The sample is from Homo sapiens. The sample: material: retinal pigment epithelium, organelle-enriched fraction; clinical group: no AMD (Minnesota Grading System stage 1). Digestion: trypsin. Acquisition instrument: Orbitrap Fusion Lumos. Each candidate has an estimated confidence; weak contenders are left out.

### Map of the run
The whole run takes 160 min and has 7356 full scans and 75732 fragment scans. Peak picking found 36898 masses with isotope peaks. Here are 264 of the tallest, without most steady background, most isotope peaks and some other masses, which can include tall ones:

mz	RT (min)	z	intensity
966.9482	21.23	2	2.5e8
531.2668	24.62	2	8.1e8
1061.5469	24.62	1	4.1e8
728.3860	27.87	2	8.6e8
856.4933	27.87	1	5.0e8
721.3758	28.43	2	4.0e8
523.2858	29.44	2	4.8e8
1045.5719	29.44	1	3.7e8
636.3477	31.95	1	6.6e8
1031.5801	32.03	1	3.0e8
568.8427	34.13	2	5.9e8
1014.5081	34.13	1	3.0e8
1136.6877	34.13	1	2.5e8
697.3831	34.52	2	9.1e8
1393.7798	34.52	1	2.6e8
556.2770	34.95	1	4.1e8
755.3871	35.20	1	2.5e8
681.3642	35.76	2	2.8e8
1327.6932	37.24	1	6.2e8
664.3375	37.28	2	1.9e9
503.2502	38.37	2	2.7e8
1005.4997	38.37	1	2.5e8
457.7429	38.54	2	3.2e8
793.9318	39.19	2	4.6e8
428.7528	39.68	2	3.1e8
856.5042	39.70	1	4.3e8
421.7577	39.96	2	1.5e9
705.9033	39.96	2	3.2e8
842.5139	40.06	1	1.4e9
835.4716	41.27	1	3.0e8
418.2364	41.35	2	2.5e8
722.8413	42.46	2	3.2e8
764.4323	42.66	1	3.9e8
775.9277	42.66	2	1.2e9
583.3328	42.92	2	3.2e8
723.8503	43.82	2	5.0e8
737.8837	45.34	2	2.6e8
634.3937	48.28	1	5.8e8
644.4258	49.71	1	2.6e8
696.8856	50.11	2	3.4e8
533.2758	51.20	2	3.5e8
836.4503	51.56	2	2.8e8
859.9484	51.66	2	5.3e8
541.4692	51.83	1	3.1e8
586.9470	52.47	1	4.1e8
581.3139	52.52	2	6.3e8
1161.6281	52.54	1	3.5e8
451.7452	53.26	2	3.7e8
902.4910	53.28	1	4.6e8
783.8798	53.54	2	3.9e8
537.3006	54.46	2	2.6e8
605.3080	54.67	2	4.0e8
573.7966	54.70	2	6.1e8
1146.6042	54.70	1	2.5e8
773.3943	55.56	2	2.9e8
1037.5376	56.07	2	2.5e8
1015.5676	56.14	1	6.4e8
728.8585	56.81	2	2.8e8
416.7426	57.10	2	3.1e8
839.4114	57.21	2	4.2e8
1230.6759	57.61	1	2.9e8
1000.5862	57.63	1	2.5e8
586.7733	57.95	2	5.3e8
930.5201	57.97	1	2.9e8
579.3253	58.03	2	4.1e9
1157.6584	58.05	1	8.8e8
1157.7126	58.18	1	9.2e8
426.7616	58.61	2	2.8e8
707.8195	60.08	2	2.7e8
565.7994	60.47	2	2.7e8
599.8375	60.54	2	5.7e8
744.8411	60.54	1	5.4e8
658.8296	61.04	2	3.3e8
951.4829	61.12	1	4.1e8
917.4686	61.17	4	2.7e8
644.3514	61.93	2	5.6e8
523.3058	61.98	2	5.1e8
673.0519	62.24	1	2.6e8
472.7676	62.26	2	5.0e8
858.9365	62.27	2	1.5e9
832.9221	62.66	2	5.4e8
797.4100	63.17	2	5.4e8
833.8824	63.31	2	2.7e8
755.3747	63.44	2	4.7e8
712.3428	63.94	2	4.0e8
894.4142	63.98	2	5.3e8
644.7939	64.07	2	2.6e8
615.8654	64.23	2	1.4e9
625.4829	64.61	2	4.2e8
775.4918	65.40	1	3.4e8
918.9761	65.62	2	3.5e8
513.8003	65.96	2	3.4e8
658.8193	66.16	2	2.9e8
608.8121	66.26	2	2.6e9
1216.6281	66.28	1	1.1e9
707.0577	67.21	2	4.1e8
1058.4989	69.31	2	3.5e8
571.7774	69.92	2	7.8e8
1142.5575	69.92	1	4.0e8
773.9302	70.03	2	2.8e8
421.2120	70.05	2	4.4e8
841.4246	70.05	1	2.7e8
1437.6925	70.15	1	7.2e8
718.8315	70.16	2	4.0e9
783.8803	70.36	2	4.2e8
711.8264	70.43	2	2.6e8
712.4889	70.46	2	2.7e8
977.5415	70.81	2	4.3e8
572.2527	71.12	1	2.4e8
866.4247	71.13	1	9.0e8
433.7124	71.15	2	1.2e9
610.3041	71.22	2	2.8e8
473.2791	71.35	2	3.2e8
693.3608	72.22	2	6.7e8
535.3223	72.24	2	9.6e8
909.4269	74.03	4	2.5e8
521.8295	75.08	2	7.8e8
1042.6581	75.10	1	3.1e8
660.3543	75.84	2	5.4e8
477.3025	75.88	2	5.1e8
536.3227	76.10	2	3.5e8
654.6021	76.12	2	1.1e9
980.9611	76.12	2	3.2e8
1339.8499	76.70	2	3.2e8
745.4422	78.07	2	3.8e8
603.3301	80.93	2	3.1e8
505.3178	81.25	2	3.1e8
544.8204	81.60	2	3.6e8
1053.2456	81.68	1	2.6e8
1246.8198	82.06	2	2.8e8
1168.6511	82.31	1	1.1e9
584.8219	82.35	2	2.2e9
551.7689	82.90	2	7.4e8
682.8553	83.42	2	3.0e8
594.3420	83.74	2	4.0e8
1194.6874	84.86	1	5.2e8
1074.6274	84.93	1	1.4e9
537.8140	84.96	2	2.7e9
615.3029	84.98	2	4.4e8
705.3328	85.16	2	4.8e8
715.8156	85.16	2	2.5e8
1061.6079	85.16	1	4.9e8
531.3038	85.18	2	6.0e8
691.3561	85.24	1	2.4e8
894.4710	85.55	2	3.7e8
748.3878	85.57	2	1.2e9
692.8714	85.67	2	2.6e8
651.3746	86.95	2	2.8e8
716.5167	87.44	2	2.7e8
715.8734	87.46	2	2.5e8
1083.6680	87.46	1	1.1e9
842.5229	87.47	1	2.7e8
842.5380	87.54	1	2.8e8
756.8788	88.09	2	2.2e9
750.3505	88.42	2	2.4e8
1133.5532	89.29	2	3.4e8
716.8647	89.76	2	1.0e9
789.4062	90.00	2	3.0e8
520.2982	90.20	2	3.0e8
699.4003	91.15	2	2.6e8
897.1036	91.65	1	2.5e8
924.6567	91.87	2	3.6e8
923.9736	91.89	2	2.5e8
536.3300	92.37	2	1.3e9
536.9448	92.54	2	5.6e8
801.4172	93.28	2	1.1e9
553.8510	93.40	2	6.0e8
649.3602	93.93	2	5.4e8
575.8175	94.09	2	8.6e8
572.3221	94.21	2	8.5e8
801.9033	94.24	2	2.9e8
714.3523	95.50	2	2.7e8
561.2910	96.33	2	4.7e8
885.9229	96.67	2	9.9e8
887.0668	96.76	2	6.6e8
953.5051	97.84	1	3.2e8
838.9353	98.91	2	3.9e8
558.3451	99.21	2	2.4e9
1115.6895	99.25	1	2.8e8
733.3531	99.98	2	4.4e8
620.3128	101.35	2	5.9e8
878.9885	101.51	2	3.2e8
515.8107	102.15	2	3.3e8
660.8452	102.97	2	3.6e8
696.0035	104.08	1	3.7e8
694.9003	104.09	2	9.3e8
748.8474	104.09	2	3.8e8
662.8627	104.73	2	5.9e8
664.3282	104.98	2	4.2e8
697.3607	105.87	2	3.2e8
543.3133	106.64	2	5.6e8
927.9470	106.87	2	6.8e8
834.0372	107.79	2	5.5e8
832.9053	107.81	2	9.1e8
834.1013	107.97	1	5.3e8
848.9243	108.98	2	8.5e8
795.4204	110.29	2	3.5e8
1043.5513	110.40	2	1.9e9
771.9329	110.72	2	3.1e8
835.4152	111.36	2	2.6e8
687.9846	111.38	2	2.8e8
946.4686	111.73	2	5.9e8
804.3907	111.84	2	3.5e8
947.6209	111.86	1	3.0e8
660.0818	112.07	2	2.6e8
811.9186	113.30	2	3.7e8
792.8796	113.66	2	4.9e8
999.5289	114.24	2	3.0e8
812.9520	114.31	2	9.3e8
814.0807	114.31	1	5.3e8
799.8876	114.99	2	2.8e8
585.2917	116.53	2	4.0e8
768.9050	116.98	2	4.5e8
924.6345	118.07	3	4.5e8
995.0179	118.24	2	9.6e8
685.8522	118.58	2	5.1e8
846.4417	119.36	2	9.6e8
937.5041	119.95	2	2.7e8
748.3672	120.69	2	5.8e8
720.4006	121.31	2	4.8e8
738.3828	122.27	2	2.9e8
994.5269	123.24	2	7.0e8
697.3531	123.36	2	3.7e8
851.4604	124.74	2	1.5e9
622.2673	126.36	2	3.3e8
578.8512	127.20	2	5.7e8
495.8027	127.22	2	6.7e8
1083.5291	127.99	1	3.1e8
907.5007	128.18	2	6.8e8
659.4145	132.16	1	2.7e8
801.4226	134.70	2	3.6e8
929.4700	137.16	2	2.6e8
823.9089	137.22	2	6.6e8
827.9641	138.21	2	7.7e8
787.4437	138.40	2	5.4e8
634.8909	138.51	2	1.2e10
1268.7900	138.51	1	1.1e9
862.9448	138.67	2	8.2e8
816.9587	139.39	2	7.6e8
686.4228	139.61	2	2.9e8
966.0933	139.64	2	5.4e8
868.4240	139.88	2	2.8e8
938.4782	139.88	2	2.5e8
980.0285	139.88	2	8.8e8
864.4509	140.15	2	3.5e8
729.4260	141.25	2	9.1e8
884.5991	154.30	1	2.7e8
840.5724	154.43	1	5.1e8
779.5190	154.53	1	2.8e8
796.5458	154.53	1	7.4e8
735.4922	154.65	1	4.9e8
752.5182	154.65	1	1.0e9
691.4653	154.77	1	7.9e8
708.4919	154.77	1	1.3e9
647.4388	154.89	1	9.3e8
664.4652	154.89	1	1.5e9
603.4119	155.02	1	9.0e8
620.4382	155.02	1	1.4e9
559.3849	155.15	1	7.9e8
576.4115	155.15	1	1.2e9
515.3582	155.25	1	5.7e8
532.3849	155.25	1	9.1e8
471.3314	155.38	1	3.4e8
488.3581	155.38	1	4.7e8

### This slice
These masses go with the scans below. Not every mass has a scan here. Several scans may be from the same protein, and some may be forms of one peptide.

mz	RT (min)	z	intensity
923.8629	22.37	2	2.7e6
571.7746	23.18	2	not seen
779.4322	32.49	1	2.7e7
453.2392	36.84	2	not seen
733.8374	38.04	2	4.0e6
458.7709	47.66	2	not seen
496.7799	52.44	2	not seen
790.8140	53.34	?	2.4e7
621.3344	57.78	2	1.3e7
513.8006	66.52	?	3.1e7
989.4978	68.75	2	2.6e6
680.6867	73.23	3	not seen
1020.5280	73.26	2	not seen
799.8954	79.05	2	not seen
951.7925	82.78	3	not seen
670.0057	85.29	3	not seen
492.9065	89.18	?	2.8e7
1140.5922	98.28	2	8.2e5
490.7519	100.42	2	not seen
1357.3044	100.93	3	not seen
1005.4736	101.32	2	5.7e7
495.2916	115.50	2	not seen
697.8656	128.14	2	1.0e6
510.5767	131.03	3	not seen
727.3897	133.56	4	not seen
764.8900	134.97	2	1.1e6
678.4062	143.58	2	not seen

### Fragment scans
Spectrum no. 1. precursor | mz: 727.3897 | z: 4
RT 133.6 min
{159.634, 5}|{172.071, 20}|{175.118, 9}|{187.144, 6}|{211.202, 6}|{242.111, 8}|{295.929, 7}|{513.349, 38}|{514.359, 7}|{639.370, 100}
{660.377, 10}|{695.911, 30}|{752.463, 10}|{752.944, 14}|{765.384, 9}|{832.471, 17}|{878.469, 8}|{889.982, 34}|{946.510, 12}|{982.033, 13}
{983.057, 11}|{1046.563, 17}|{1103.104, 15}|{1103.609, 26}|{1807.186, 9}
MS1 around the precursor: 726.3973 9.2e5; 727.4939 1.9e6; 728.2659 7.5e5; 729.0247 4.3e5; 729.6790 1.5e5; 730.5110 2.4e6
Annotated peaks: y1 +R = 175.118; y4 +KPL = 513.349; y11^2 = 639.370; y12^2 +L = 695.911; y13^2 +I = 752.463; y14^2 +C(cam) = 832.471; y15^2 +D = 889.982; y17^2 +AL = 982.033; y18^2 +E = 1046.563; y19^2 +L = 1103.104; b2 +GN = 172.071; y19^2 isotope = 1103.609
Possible identities:
1. GNASGTTLLEALDC(cam)ILPPTRPTDKPLR | 90%

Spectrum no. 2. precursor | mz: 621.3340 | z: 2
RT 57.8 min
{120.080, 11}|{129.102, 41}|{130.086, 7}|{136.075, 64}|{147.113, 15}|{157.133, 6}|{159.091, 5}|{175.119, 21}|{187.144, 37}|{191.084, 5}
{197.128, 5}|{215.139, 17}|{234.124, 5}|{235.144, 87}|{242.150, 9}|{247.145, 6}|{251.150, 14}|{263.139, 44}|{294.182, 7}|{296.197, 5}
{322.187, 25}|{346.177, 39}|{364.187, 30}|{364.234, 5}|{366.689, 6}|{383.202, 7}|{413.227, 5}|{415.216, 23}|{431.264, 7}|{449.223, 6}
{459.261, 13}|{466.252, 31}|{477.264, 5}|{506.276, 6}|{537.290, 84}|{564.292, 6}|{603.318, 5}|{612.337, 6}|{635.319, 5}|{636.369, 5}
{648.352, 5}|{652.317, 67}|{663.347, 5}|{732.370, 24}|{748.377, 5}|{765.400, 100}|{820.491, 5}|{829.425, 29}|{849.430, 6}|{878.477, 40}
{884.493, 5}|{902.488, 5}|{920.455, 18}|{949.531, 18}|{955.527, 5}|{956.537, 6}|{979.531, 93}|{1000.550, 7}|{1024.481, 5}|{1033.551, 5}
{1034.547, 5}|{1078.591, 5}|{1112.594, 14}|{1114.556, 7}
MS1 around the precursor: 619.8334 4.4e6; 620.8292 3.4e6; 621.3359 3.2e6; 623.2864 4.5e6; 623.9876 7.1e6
Annotated peaks: y1 +R = 175.119; y4 +PGH = 466.252; y5 +A = 537.290; y6 +D = 652.317; y7 +I = 765.400; y7^2 = 383.202; y8 +I = 878.477; y9 +T = 979.531; y10 +V = 1078.591; b2 +YV = 263.139; b3 +T = 364.187; y4-17 = 449.223; y7-17 = 748.377; b3-18 = 346.177; b4-18 = 459.261; a2 = 235.144; internal TI-28 = 187.144; internal TI-18 = 197.128; internal TI = 215.139; imm Y = 136.075
Possible identities:
1. YVTIIDAPGHR | 99%

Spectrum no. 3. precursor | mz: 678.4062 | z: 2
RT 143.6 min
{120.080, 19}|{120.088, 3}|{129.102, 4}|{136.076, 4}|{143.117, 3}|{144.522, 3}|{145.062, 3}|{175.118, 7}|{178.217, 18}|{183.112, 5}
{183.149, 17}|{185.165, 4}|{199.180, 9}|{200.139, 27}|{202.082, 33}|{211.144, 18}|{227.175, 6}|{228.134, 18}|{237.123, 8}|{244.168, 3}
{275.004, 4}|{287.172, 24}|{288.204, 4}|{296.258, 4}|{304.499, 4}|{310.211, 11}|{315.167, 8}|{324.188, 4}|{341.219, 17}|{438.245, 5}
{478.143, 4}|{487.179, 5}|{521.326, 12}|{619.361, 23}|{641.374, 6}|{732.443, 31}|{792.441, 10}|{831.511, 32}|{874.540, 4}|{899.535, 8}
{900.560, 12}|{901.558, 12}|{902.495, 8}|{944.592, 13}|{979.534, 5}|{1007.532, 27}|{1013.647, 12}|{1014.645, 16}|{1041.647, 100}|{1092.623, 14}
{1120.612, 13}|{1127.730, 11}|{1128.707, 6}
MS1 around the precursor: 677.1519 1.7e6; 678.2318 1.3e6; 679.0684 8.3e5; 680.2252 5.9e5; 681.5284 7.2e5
Annotated peaks: y1 +R = 175.118; y2 +I = 288.204; y5 +SML = 619.361; y6 +L = 732.443; y7 +V = 831.511; y8 +L = 944.592; y9 +P = 1041.647; y9^2 = 521.326; b2 +SG = 145.062; b3 +G = 202.082; b4 +L = 315.167; a4 = 287.172; internal GGL = 228.134; internal PLV = 310.211
Possible identities:
1. SGGLPLVLSMLIR | 99%

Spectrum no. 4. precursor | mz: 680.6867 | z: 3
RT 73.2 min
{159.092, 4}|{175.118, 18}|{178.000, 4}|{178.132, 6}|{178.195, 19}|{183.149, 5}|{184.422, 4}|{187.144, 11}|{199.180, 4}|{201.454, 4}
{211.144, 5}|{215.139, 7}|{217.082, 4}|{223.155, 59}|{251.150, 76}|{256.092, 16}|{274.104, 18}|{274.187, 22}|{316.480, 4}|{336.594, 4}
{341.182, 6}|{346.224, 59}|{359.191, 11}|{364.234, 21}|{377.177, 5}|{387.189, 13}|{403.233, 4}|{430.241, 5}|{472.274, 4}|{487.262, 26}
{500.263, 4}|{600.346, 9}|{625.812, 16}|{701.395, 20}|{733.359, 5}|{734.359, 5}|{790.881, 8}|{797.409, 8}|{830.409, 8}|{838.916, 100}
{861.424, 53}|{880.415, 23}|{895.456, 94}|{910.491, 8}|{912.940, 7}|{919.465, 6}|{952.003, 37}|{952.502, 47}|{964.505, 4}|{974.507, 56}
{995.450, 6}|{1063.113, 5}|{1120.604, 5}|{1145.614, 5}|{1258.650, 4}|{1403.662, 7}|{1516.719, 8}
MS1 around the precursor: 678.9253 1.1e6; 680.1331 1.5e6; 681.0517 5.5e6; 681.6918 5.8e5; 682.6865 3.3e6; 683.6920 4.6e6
Annotated peaks: y1 +R = 175.118; y2 +V = 274.187; y3 +E = 403.233; y7 = 880.415; y8 +D = 995.450; y10^2 +RV = 625.812; y14^2 = 838.916; y15^2 +L = 895.456; y16^2 +L = 952.003; b2 +HL = 251.150; b3 +L = 364.234; y14-17^2 = 830.409; b3-18 = 346.224; a2 = 223.155; internal LP-28 = 183.149; internal LT-28 = 187.144; internal LP = 211.144; internal LT = 215.139; internal TD = 217.082; y16^2 isotope = 952.502
Possible identities:
1. HLLPLTDRVDSFNEEVR | 99%

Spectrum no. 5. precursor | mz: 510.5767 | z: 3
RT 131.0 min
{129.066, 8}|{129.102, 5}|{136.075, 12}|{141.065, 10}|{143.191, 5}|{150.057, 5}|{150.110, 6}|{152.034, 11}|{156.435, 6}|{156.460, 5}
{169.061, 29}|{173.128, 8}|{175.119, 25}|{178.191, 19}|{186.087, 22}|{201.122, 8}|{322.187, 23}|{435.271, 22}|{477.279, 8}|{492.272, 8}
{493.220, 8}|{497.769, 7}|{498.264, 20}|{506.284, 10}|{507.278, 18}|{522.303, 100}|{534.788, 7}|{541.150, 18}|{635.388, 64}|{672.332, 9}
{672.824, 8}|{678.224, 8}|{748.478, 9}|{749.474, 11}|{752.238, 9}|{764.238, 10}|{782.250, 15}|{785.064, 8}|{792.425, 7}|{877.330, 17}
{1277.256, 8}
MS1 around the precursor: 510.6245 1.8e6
Annotated peaks: y1 +R = 175.119; y2 +F = 322.187; y3 +L = 435.271; y4 +S = 522.303; y5 +L = 635.388; y6 +L = 748.478; y12^2 = 672.824; b2 +GQ = 186.087; b5 +SE(al)D = 541.150; b8 +PGS = 782.250; b2-17 = 169.061; b8-18 = 764.238; b9-18 = 877.330; internal SL-28 = 173.128; internal SL = 201.122
Possible identities:
1. GQSEDPGSLLSLFR with an aluminium ion in place of three protons (+23.958 Da) (unlocalised) | 90%

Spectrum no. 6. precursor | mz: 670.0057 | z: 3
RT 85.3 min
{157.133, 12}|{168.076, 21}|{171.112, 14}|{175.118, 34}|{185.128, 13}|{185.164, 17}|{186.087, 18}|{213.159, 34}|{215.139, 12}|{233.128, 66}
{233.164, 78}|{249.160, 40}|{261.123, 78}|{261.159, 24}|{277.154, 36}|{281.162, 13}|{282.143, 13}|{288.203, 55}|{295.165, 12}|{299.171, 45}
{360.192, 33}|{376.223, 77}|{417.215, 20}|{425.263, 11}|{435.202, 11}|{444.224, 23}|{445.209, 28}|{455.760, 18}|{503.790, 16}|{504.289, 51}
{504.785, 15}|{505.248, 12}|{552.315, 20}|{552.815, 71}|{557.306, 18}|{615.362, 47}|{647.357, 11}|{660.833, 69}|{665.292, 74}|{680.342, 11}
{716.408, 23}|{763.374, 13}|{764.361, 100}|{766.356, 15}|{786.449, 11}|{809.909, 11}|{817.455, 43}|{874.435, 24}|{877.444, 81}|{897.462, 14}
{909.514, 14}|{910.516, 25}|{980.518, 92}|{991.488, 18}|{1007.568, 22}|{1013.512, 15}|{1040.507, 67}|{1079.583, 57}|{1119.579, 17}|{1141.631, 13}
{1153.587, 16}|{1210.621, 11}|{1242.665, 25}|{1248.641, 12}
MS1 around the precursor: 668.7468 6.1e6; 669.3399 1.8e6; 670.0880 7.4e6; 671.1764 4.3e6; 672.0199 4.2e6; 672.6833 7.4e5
Annotated peaks: y1 +R = 175.118; y2 +L = 288.203; y5 +LMD = 647.357; y7 +TE = 877.444; y8 +N = 991.488; y9 +K = 1119.579; y10 +E = 1248.641; y13^2 +LEQ = 809.909; y14^2 +E = 874.435; b2 +FI = 261.159; y11-17^2 = 680.342; a2 = 233.164
Possible identities:
1. FIELEQEKNTELMDLR | 99%
Probably mixed in: QGLYLVTEMER (2+, m/z 669.84): b2 = 186.087; b3 = 299.171; y3 = 435.202; y5 = 665.292; y6 = 764.361; y8 = 1040.507; y9 = 1153.587

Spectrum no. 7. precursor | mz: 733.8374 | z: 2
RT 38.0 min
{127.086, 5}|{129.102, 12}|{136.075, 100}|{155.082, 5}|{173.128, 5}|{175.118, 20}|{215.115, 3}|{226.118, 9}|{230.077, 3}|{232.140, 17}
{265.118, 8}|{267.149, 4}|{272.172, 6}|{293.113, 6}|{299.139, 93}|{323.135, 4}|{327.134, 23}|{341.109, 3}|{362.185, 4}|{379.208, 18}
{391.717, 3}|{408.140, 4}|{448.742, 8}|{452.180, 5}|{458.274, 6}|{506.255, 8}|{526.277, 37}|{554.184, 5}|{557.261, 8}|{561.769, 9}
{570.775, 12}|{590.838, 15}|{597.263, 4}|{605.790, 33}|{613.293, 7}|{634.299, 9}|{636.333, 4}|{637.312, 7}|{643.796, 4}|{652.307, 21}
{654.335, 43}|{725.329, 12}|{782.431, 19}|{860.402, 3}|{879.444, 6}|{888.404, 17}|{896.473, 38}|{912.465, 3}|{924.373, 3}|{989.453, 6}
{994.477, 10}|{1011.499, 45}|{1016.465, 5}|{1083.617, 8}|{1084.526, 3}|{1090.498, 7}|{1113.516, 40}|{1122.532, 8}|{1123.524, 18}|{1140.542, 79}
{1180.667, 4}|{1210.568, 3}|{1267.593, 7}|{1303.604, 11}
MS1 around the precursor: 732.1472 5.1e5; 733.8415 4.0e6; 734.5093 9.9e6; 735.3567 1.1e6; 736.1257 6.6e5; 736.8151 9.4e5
Annotated peaks: y1 +R = 175.118; y2 +G = 232.140; y3 +F = 379.208; y4 +F = 526.277; y5 +Q = 654.335; y6 +K = 782.431; y6^2 = 391.717; y7 +N = 896.473; y7^2 = 448.742; y8 +D = 1011.499; y8^2 = 506.255; y9 +E = 1140.542; y9^2 = 570.775; y10 +Y = 1303.604; y10^2 = 652.307; b2 +YY = 327.134; y2-17 = 215.115; y3-17 = 362.185; y5-17 = 637.312; y7-17 = 879.444; y8-17 = 994.477; y9-18 = 1122.532; y9-17 = 1123.524; y9-18^2 = 561.769; y10-17^2 = 643.796; b7-17 = 924.373; a2 = 299.139; precursor-17^2 = 725.329; internal DN = 230.077; internal YE-28 = 265.118; internal YE = 293.113; internal YED = 408.140; imm Y = 136.075
Possible identities:
1. YYEDNKQFFGR | 99%
Probably mixed in: SLGPPQGEEDSVPR (2+, m/z 734.36): y2 = 272.172; y4 = 458.274; y8 = 888.404; y9 = 1016.465; y10 = 1113.516; y11 = 1210.568; y12 = 1267.593

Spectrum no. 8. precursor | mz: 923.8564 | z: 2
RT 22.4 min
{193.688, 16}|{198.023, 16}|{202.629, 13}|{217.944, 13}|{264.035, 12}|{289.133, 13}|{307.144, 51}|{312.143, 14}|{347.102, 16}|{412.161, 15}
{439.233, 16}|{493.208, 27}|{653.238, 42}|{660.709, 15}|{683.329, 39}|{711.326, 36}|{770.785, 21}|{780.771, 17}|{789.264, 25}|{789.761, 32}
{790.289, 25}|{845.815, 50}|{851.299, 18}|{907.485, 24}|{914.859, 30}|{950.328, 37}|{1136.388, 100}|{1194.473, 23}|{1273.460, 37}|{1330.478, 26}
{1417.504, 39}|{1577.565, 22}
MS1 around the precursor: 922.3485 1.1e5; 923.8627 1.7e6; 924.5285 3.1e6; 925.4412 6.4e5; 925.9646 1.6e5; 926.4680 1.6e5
Annotated peaks: y2 +C(cam)K = 307.144; y4 +GE = 493.208; y5 +C(cam) = 653.238; y6 +H = 790.289; y7 +C(cam) = 950.328; y9 +GE = 1136.388; y10 +H = 1273.460; y11 +G = 1330.478; y12 +S = 1417.504; y13 +C(cam) = 1577.565; y13^2 = 789.264; y14^2 +L = 845.815; b7 = 711.326; b11 = 1194.473; b14^2 +C(cam)GE = 770.785; y2-18 = 289.133; y13-17^2 = 780.771; a7 = 683.329; precursor-18^2 = 914.859; internal GEC(cam) = 347.102; y13^2 isotope = 789.761
Possible identities:
1. GVLC(cam)SGHGEC(cam)HC(cam)GEC(cam)K | 99%

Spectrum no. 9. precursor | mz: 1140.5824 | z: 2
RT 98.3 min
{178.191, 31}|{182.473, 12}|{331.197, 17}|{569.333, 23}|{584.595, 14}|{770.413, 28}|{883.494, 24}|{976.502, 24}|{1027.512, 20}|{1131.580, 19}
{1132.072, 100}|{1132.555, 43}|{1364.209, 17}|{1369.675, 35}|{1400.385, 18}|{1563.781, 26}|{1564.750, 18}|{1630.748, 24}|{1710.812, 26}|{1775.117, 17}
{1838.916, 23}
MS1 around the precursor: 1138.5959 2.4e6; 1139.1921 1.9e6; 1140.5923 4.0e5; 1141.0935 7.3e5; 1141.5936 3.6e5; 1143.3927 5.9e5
Annotated peaks: y5 = 569.333; y7 +SN = 770.413; y8 +I = 883.494; y12 = 1369.675; y14 +GH = 1563.781; y15 +F = 1710.812; y17 +GA = 1838.916; y18^2 +L = 976.502; precursor-18^2 = 1131.580; precursor-17^2 = 1132.072
Possible identities:
1. QVTLGAFGHEEEVISNPLSPR | 90%

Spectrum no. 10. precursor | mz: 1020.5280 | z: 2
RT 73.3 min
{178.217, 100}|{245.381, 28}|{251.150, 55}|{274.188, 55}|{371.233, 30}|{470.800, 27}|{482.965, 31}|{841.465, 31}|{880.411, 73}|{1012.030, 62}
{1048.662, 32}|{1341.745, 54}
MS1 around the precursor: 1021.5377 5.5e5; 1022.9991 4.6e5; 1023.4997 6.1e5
The same neutral mass as scan 4, in a different charge state and at about the same time. The peaks in common include that scan's b2, y2 and y7.
Annotated peaks: y2 +VR = 274.188; y7 = 880.411; b2 +HL = 251.150; precursor-17^2 = 1012.030
Possible identities:
1. HLLPLTDRVDSFNEEVR | 60%

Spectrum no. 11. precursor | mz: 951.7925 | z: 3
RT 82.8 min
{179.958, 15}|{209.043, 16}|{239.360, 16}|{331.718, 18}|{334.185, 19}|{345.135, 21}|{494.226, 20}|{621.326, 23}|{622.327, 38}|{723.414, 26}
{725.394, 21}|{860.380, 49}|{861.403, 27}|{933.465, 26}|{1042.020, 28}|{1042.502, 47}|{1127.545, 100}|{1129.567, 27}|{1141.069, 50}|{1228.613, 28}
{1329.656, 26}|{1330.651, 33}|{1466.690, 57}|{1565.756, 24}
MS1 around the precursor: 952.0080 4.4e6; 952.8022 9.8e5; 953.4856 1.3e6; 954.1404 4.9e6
Annotated peaks: y7 = 860.380; y10 +PGL = 1127.545; y11 +T = 1228.613; y12 +T = 1329.656; y13 +H = 1466.690; y14 +V = 1565.756; y19^2 = 1042.020; y21^2 +PT = 1141.069; y12 isotope = 1330.651
Possible identities:
1. VTGGEEPTPSVAYVHTTPGLPSGWEER | 90%

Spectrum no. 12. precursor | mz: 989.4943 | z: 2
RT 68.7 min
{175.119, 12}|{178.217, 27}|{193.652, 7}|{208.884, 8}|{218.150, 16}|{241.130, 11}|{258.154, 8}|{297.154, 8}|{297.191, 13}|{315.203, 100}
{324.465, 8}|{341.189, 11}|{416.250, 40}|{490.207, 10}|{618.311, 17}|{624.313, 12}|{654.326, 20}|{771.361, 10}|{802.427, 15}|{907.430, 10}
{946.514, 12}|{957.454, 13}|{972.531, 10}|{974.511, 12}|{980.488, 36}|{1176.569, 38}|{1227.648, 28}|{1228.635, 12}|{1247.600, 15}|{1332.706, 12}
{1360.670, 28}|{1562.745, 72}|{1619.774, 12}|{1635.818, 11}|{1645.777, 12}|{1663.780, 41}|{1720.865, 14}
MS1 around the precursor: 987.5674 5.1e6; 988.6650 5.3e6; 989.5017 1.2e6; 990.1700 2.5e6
Annotated peaks: y2 +AK = 218.150; y3 +P = 315.203; y4 +T = 416.250; y6 +SD = 618.311; y8 +AL = 802.427; y17 = 1720.865; b2 +TR = 258.154; b9 = 974.511; b11 +SD = 1176.569; b12 +A = 1247.600; b12^2 = 624.313; b13 +L = 1360.670; b15 +SD = 1562.745; b16 +T = 1663.780; y3-18 = 297.191; b2-17 = 241.130; b16-18 = 1645.777; b18-18^2 = 907.430; a9 = 946.514; precursor-18^2 = 980.488
Possible identities:
1. TRPGSFQSLSDALSDTPAK | 90%

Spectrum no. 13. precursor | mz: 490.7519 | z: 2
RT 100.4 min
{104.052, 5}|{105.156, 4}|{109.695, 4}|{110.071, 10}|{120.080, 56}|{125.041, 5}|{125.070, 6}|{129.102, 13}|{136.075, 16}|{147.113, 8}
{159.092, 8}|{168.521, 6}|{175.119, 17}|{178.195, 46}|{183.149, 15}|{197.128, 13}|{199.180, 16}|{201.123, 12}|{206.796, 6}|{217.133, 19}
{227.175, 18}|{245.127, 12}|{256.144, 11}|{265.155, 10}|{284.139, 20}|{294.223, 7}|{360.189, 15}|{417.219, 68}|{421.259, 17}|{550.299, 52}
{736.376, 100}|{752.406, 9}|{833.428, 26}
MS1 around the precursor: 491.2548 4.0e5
Annotated peaks: y1 +R = 175.119; y3 +FV = 421.259; y4 +E = 550.299; y5 +W = 736.376; y6 +P = 833.428; y6^2 = 417.219; b2 +FP = 245.127; a2 = 217.133; internal PW-28 = 256.144; internal PW = 284.139; imm F = 120.080; imm W = 159.092
Possible identities:
1. FPWEFVR | 99%

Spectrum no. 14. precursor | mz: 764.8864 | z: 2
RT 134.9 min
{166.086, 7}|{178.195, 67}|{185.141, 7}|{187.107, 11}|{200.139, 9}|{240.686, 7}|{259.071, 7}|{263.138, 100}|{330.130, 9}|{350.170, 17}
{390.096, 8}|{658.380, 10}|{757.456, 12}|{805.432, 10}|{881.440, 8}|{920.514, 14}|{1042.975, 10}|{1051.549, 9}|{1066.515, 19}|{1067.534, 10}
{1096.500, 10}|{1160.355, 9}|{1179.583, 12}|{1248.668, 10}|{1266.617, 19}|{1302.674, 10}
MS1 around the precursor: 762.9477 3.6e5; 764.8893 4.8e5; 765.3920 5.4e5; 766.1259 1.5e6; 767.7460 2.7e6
Annotated peaks: y1 +F = 166.086; y2 +P = 263.138; y3 +S = 350.170; y9 = 1067.534; b10 = 1066.515; b11 +I = 1179.583; b12 +S = 1266.617
Possible identities:
1. LGFGSFVDKDISPF | 90%

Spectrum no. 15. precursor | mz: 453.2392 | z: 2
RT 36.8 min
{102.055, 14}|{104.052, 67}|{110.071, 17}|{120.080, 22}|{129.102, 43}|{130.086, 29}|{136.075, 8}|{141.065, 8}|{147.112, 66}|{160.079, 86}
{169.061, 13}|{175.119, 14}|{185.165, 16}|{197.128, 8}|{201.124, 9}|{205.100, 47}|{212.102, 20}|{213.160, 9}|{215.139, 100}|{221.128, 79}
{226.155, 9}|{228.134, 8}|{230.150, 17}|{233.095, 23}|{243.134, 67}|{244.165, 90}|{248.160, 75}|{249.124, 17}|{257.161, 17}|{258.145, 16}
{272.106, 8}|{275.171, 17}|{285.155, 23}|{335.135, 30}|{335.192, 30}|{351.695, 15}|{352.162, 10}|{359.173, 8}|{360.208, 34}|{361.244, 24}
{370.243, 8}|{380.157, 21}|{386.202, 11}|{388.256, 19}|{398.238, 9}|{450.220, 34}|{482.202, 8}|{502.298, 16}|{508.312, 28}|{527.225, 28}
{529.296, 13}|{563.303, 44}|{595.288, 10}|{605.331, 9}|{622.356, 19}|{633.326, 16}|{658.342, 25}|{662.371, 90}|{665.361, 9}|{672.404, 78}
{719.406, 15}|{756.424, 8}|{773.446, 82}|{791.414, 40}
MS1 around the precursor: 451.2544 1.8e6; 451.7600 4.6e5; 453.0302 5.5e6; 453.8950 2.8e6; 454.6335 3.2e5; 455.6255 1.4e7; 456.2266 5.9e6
Annotated peaks: y1 +K = 147.112; y2 +T = 248.160; y3 +I = 361.244; y4 +F = 508.312; y5 +N = 622.356; y6 +P = 719.406; y6^2 = 360.208; y1-18 = 129.102; y1-17 = 130.086; y2-18 = 230.150; y5-17 = 605.331; y6-17^2 = 351.695; b2-18 = 169.061; b4-18 = 380.157; b5-18 = 527.225; a1 = 102.055; internal PNF = 359.173; imm F = 120.080
Possible identities:
1. EGPNFITK | 99%
Probably mixed in: LEVLDSTK (2+, m/z 452.75): b2 = 243.134; y3 = 335.192; y4 = 450.220; y5 = 563.303; y6 = 662.371; y7 = 791.414

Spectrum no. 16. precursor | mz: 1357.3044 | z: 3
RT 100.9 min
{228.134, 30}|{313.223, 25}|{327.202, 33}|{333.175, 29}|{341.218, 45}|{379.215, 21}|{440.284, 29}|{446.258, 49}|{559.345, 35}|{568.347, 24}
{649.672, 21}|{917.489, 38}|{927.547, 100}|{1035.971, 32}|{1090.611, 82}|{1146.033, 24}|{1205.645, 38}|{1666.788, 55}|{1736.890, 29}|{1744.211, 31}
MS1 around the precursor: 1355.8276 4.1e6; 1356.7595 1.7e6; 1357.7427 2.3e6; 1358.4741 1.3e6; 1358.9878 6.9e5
Annotated peaks: y3 +GEK = 333.175; y4 +L = 446.258; y5 +L = 559.345; y9 = 927.547; y10 +Y = 1090.611; y11 +D = 1205.645; b3 +LGG = 228.134; b4 +L = 341.218; b5 +V = 440.284; b6 +Q = 568.347; b9 +PHD = 917.489; a4 = 313.223; internal GGLV = 327.202
Possible identities:
1. LGGLVQPHDGQC(cam)HLNEANEYTASNQMDYPSLALLGEK | 90%

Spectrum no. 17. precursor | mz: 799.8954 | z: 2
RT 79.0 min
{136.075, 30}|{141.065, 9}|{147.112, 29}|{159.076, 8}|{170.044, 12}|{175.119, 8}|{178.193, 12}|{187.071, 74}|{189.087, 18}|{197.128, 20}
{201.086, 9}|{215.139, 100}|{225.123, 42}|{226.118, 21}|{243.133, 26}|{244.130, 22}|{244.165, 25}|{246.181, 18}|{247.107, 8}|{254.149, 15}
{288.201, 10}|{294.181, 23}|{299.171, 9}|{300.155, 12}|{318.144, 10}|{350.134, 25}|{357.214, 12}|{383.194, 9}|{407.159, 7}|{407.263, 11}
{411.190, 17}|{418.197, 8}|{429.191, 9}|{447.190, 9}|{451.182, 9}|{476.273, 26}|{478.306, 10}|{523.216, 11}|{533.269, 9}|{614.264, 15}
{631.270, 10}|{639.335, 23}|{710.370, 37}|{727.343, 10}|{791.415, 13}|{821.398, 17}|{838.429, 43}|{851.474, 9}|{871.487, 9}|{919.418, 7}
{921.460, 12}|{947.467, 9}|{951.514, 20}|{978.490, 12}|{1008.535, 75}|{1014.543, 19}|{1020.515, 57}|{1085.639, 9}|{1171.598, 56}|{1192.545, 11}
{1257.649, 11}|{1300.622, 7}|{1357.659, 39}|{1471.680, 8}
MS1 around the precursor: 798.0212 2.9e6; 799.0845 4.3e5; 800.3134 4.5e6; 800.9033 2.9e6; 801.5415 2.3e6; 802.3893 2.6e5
Annotated peaks: y1 +K = 147.112; y2 +F = 294.181; y3 +L = 407.263; y4 +A = 478.306; y9 = 1020.515; b2 +TS = 189.087; b4 +FD = 451.182; b8 = 919.418; b11 +MAA = 1192.545; y7-17 = 791.415; b3-18 = 318.144
Possible identities:
1. TSFDKPDQMAALFK | 99%
Probably mixed in: ELGEYGLQAYTEVK (2+, m/z 800.40): b2 = 243.133; y2 = 246.181; b3 = 300.155; y4 = 476.273; y5 = 639.335; y6 = 710.370; y7 = 838.429; y8 = 951.514; y9 = 1008.535; y10 = 1171.598; y12 = 1357.659

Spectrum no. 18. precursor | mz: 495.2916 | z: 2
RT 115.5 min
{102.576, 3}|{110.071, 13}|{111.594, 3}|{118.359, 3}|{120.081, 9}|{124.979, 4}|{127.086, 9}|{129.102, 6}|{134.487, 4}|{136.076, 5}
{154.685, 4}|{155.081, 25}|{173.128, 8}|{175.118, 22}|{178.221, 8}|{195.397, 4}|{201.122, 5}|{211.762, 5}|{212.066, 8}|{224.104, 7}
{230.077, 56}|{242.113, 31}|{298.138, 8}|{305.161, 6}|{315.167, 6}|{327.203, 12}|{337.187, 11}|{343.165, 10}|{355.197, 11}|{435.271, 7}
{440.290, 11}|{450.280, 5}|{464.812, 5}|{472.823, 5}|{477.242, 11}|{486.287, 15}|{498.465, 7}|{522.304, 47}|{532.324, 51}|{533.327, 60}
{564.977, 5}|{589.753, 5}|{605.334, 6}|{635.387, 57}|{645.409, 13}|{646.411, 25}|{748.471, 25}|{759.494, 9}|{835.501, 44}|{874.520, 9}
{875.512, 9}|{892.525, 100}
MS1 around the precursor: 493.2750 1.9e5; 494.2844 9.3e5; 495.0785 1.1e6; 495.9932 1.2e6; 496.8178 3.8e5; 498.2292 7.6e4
Relative to scan 5, this peptide measures about 540.14 Da lighter. Recurring here: scan 5's y1, y3, y4, y5 and y6. Shifted by that mass: scan 5's b8 to 242.113 (b3 here).
Annotated peaks: y1 +R = 175.118; y3 +LF = 435.271; y4 +S = 522.304; y5 +L = 635.387; y6 +L = 748.471; y7 +S = 835.501; y8 +G = 892.525; b2 +PG = 155.081; b3 +S = 242.113; b4 +L = 355.197; y2-17 = 305.161; y8-18 = 874.520; b3-18 = 224.104; b4-18 = 337.187; a2 = 127.086; a4 = 327.203; precursor-18^2 = 486.287; internal SL-28 = 173.128; internal SL = 201.122; imm F = 120.081
Possible identities:
1. PGSLLSLFR | 99%

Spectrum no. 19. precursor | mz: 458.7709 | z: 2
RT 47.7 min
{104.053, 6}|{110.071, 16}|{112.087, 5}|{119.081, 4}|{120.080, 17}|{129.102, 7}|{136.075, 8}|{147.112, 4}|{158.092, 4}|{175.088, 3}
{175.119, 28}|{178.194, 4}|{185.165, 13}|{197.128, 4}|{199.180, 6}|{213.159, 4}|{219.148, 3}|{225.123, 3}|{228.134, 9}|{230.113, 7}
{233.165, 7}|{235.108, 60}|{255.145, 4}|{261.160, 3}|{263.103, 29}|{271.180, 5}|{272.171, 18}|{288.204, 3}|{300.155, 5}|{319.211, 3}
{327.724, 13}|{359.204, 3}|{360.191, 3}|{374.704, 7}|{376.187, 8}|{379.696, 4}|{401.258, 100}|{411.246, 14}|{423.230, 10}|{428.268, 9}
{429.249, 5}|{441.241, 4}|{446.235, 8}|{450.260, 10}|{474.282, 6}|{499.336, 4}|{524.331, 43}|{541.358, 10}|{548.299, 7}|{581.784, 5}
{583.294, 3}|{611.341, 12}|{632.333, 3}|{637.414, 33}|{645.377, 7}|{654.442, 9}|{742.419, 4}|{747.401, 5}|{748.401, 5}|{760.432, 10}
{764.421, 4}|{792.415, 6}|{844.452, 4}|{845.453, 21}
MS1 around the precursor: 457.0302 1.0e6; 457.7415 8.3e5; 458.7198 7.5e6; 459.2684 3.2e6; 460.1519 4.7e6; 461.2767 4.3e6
Annotated peaks: y1 +R = 175.119; y2 +P = 272.171; y3 +R = 428.268; y4 +L = 541.358; y4^2 = 271.180; y5 +L = 654.442; y5^2 = 327.724; y6^2 +F = 401.258; b2 +DF = 263.103; b3 +L = 376.187; b5 +LR = 645.377; b6 +P = 742.419; y1-17 = 158.092; y2-17 = 255.145; y3-17 = 411.246; y4-17 = 524.331; y5-17 = 637.414; y5-17^2 = 319.211; a2 = 235.108; precursor-17^2 = 450.260; internal FL-28 = 233.165; internal FL = 261.160; imm R-17 = 112.087; imm F = 120.080
Possible identities:
1. DFLLRPR | 99%

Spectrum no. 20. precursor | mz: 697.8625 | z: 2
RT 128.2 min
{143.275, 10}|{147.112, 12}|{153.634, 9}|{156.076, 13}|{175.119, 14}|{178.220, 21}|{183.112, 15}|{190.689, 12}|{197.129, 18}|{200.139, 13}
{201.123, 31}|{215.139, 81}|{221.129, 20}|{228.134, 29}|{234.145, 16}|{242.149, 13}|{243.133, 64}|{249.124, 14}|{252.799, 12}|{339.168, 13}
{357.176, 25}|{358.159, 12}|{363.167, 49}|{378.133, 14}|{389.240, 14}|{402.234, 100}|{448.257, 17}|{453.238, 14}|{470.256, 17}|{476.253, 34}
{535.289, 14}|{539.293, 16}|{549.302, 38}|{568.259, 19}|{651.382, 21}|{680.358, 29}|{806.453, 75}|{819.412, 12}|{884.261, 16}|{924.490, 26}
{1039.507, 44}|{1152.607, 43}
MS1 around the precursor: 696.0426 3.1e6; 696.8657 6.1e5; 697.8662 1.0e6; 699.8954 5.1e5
Annotated peaks: y1 +K = 147.112; y2 +S = 234.145; y4 +PA = 402.234; y5 +F = 549.302; y8 +DFI = 924.490; y9 +D = 1039.507; b2 +EL = 243.133; b4-18 = 453.238; b5-18 = 568.259; a2 = 215.139
Possible identities:
1. ELIDDFIFPASK | 99%

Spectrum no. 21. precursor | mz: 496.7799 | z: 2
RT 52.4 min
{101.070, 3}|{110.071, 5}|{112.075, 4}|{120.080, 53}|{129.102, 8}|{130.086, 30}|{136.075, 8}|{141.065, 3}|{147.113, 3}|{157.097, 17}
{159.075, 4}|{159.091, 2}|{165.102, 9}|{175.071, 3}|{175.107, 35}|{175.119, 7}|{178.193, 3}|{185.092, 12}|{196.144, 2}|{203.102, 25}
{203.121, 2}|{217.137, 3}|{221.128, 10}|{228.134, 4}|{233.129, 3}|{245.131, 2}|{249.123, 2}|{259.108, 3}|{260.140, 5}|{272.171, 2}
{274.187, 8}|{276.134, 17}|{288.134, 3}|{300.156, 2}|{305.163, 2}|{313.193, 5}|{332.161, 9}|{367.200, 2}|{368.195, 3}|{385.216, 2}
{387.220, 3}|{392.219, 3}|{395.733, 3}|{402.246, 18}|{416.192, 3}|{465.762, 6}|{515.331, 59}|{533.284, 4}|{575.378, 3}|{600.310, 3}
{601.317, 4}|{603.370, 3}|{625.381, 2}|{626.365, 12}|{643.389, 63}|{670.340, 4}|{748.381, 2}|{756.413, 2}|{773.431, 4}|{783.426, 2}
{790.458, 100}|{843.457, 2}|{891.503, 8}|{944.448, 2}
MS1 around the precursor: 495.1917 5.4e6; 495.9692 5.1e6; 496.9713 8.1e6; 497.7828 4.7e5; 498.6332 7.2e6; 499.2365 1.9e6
Annotated peaks: y1 +R = 175.119; y2 +V = 274.187; y3 +Q = 402.246; y4 +L = 515.331; y5 +Q = 643.389; y6 +F = 790.458; y6^2 = 395.733; y7 +T = 891.503; b2 +TT = 203.102; y3-17 = 385.216; y5-17 = 626.365; y6-17 = 773.431; y6-17^2 = 387.220; b2-18 = 185.092; b3-18 = 332.161; a2 = 175.107; internal TF-28 = 221.128; internal QV = 228.134; internal TF = 249.123; internal FQ = 276.134; imm Q = 101.070; imm F = 120.080
Possible identities:
1. TTFQLQVR | 99%

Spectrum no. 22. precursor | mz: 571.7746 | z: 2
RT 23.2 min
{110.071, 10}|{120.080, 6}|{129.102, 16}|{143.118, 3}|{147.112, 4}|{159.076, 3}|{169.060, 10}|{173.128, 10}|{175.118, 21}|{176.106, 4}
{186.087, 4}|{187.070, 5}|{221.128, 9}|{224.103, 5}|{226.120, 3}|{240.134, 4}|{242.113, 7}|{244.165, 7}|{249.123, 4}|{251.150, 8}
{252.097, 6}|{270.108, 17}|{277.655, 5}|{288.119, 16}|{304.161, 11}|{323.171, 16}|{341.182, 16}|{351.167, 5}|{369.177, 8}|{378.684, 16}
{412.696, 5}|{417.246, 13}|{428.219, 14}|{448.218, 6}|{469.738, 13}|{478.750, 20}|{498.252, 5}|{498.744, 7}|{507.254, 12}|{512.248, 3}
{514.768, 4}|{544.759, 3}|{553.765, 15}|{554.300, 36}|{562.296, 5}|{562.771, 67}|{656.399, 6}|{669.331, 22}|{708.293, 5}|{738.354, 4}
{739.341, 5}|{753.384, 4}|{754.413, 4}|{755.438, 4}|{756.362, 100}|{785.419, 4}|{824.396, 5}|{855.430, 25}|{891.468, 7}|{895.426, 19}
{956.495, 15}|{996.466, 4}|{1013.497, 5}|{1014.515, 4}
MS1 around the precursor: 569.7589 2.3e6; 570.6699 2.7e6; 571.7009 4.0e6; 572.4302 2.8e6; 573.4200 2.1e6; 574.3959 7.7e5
Annotated peaks: y1 +R = 175.118; y2 +E = 304.161; y3 +I = 417.246; y4 +H = 554.300; y5 +D = 669.331; y6 +S = 756.362; y6^2 = 378.684; y7 +V = 855.430; y7^2 = 428.219; y9 +GT = 1013.497; y9^2 = 507.254; b2 +EG = 187.070; b3 +T = 288.119; y6-18 = 738.354; y6-17 = 739.341; y8-18^2 = 469.738; y9-17 = 996.466; y9-18^2 = 498.252; y9-17^2 = 498.744; b2-18 = 169.060; b3-18 = 270.108; b4-18 = 369.177; b7-18 = 708.293; a2 = 159.076; precursor-18^2 = 562.771; internal HI = 251.150; imm H = 110.071
Possible identities:
1. EGTVSDHIER | 99%

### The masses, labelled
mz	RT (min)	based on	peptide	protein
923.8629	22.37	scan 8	GVLC(cam)SGHGEC(cam)HC(cam)GEC(cam)K	ITGB5
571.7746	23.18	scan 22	EGTVSDHIER	PHKB
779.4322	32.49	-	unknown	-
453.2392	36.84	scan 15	EGPNFITK	PHKB
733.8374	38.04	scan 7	YYEDNKQFFGR	NDUFA12
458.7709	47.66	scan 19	DFLLRPR	NEDD4L
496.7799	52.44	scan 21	TTFQLQVR	ITGB5
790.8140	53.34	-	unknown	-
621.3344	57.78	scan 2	YVTIIDAPGHR	EEF1A1 (or a close relative)
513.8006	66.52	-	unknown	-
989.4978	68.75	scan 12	TRPGSFQSLSDALSDTPAK	VIPAS39
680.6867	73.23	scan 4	HLLPLTDRVDSFNEEVR	ITGB5
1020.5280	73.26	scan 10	HLLPLTDRVDSFNEEVR (uncertain)	ITGB5, if the peptide is right
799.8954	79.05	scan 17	TSFDKPDQMAALFK	NCKAP1
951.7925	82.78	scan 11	VTGGEEPTPSVAYVHTTPGLPSGWEER	NEDD4L
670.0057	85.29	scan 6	FIELEQEKNTELMDLR	AKAP9
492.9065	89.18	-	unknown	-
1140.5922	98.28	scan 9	QVTLGAFGHEEEVISNPLSPR	PHKB
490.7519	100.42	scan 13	FPWEFVR	AFG2B
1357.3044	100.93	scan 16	LGGLVQPHDGQC(cam)HLNEANEYTASNQMDYPSLALLGEK	ITGB5
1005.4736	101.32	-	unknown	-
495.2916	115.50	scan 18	PGSLLSLFR	SLC3A2
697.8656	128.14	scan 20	ELIDDFIFPASK	USP9Y
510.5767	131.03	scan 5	GQSEDPGSLLSLFR and an aluminium ion in place of three protons (+23.958 Da), position not fixed by the fragments	SLC3A2
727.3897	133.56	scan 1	GNASGTTLLEALDC(cam)ILPPTRPTDKPLR	EEF1A1 (or a close relative)
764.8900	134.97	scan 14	LGFGSFVDKDISPF	ITGB5
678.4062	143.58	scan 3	SGGLPLVLSMLIR	USP9Y

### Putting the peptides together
- Scans 1 and 2: 2 peptides of Elongation factor 1-alpha 1 (EEF1A1, P68104). These scans cover residues 86-96 and 221-247 of its 462 residues. Each could also come from a close relative.
- Scans 3 and 20: 2 peptides of Ubiquitin carboxyl-terminal hydrolase 9Y (USP9Y, O00507). These scans cover residues 1121-1133 and 1463-1474 of its 2555 residues.
- Scans 4, 8, 14, 16 and 21: 5 peptides of Integrin beta-5 (ITGB5, P18084). These scans cover residues 124-131, 177-190, 219-235, 289-325 and 560-575 of its 799 residues. Scan 10 may belong here too.
- Scans 5 and 18: 2 peptides of Amino acid transporter heavy chain SLC3A2 (SLC3A2, P08195). These scans cover residues 511-524 of its 630 residues.
- Scans 9, 15 and 22: 3 peptides of Phosphorylase b kinase regulatory subunit beta (PHKB, Q93100). These scans cover residues 751-768 and 809-829 of its 1093 residues.
- Scans 11 and 19: 2 peptides of E3 ubiquitin-protein ligase NEDD4-like (NEDD4L, Q96PU5). These scans cover residues 130-136 and 368-394 of its 975 residues.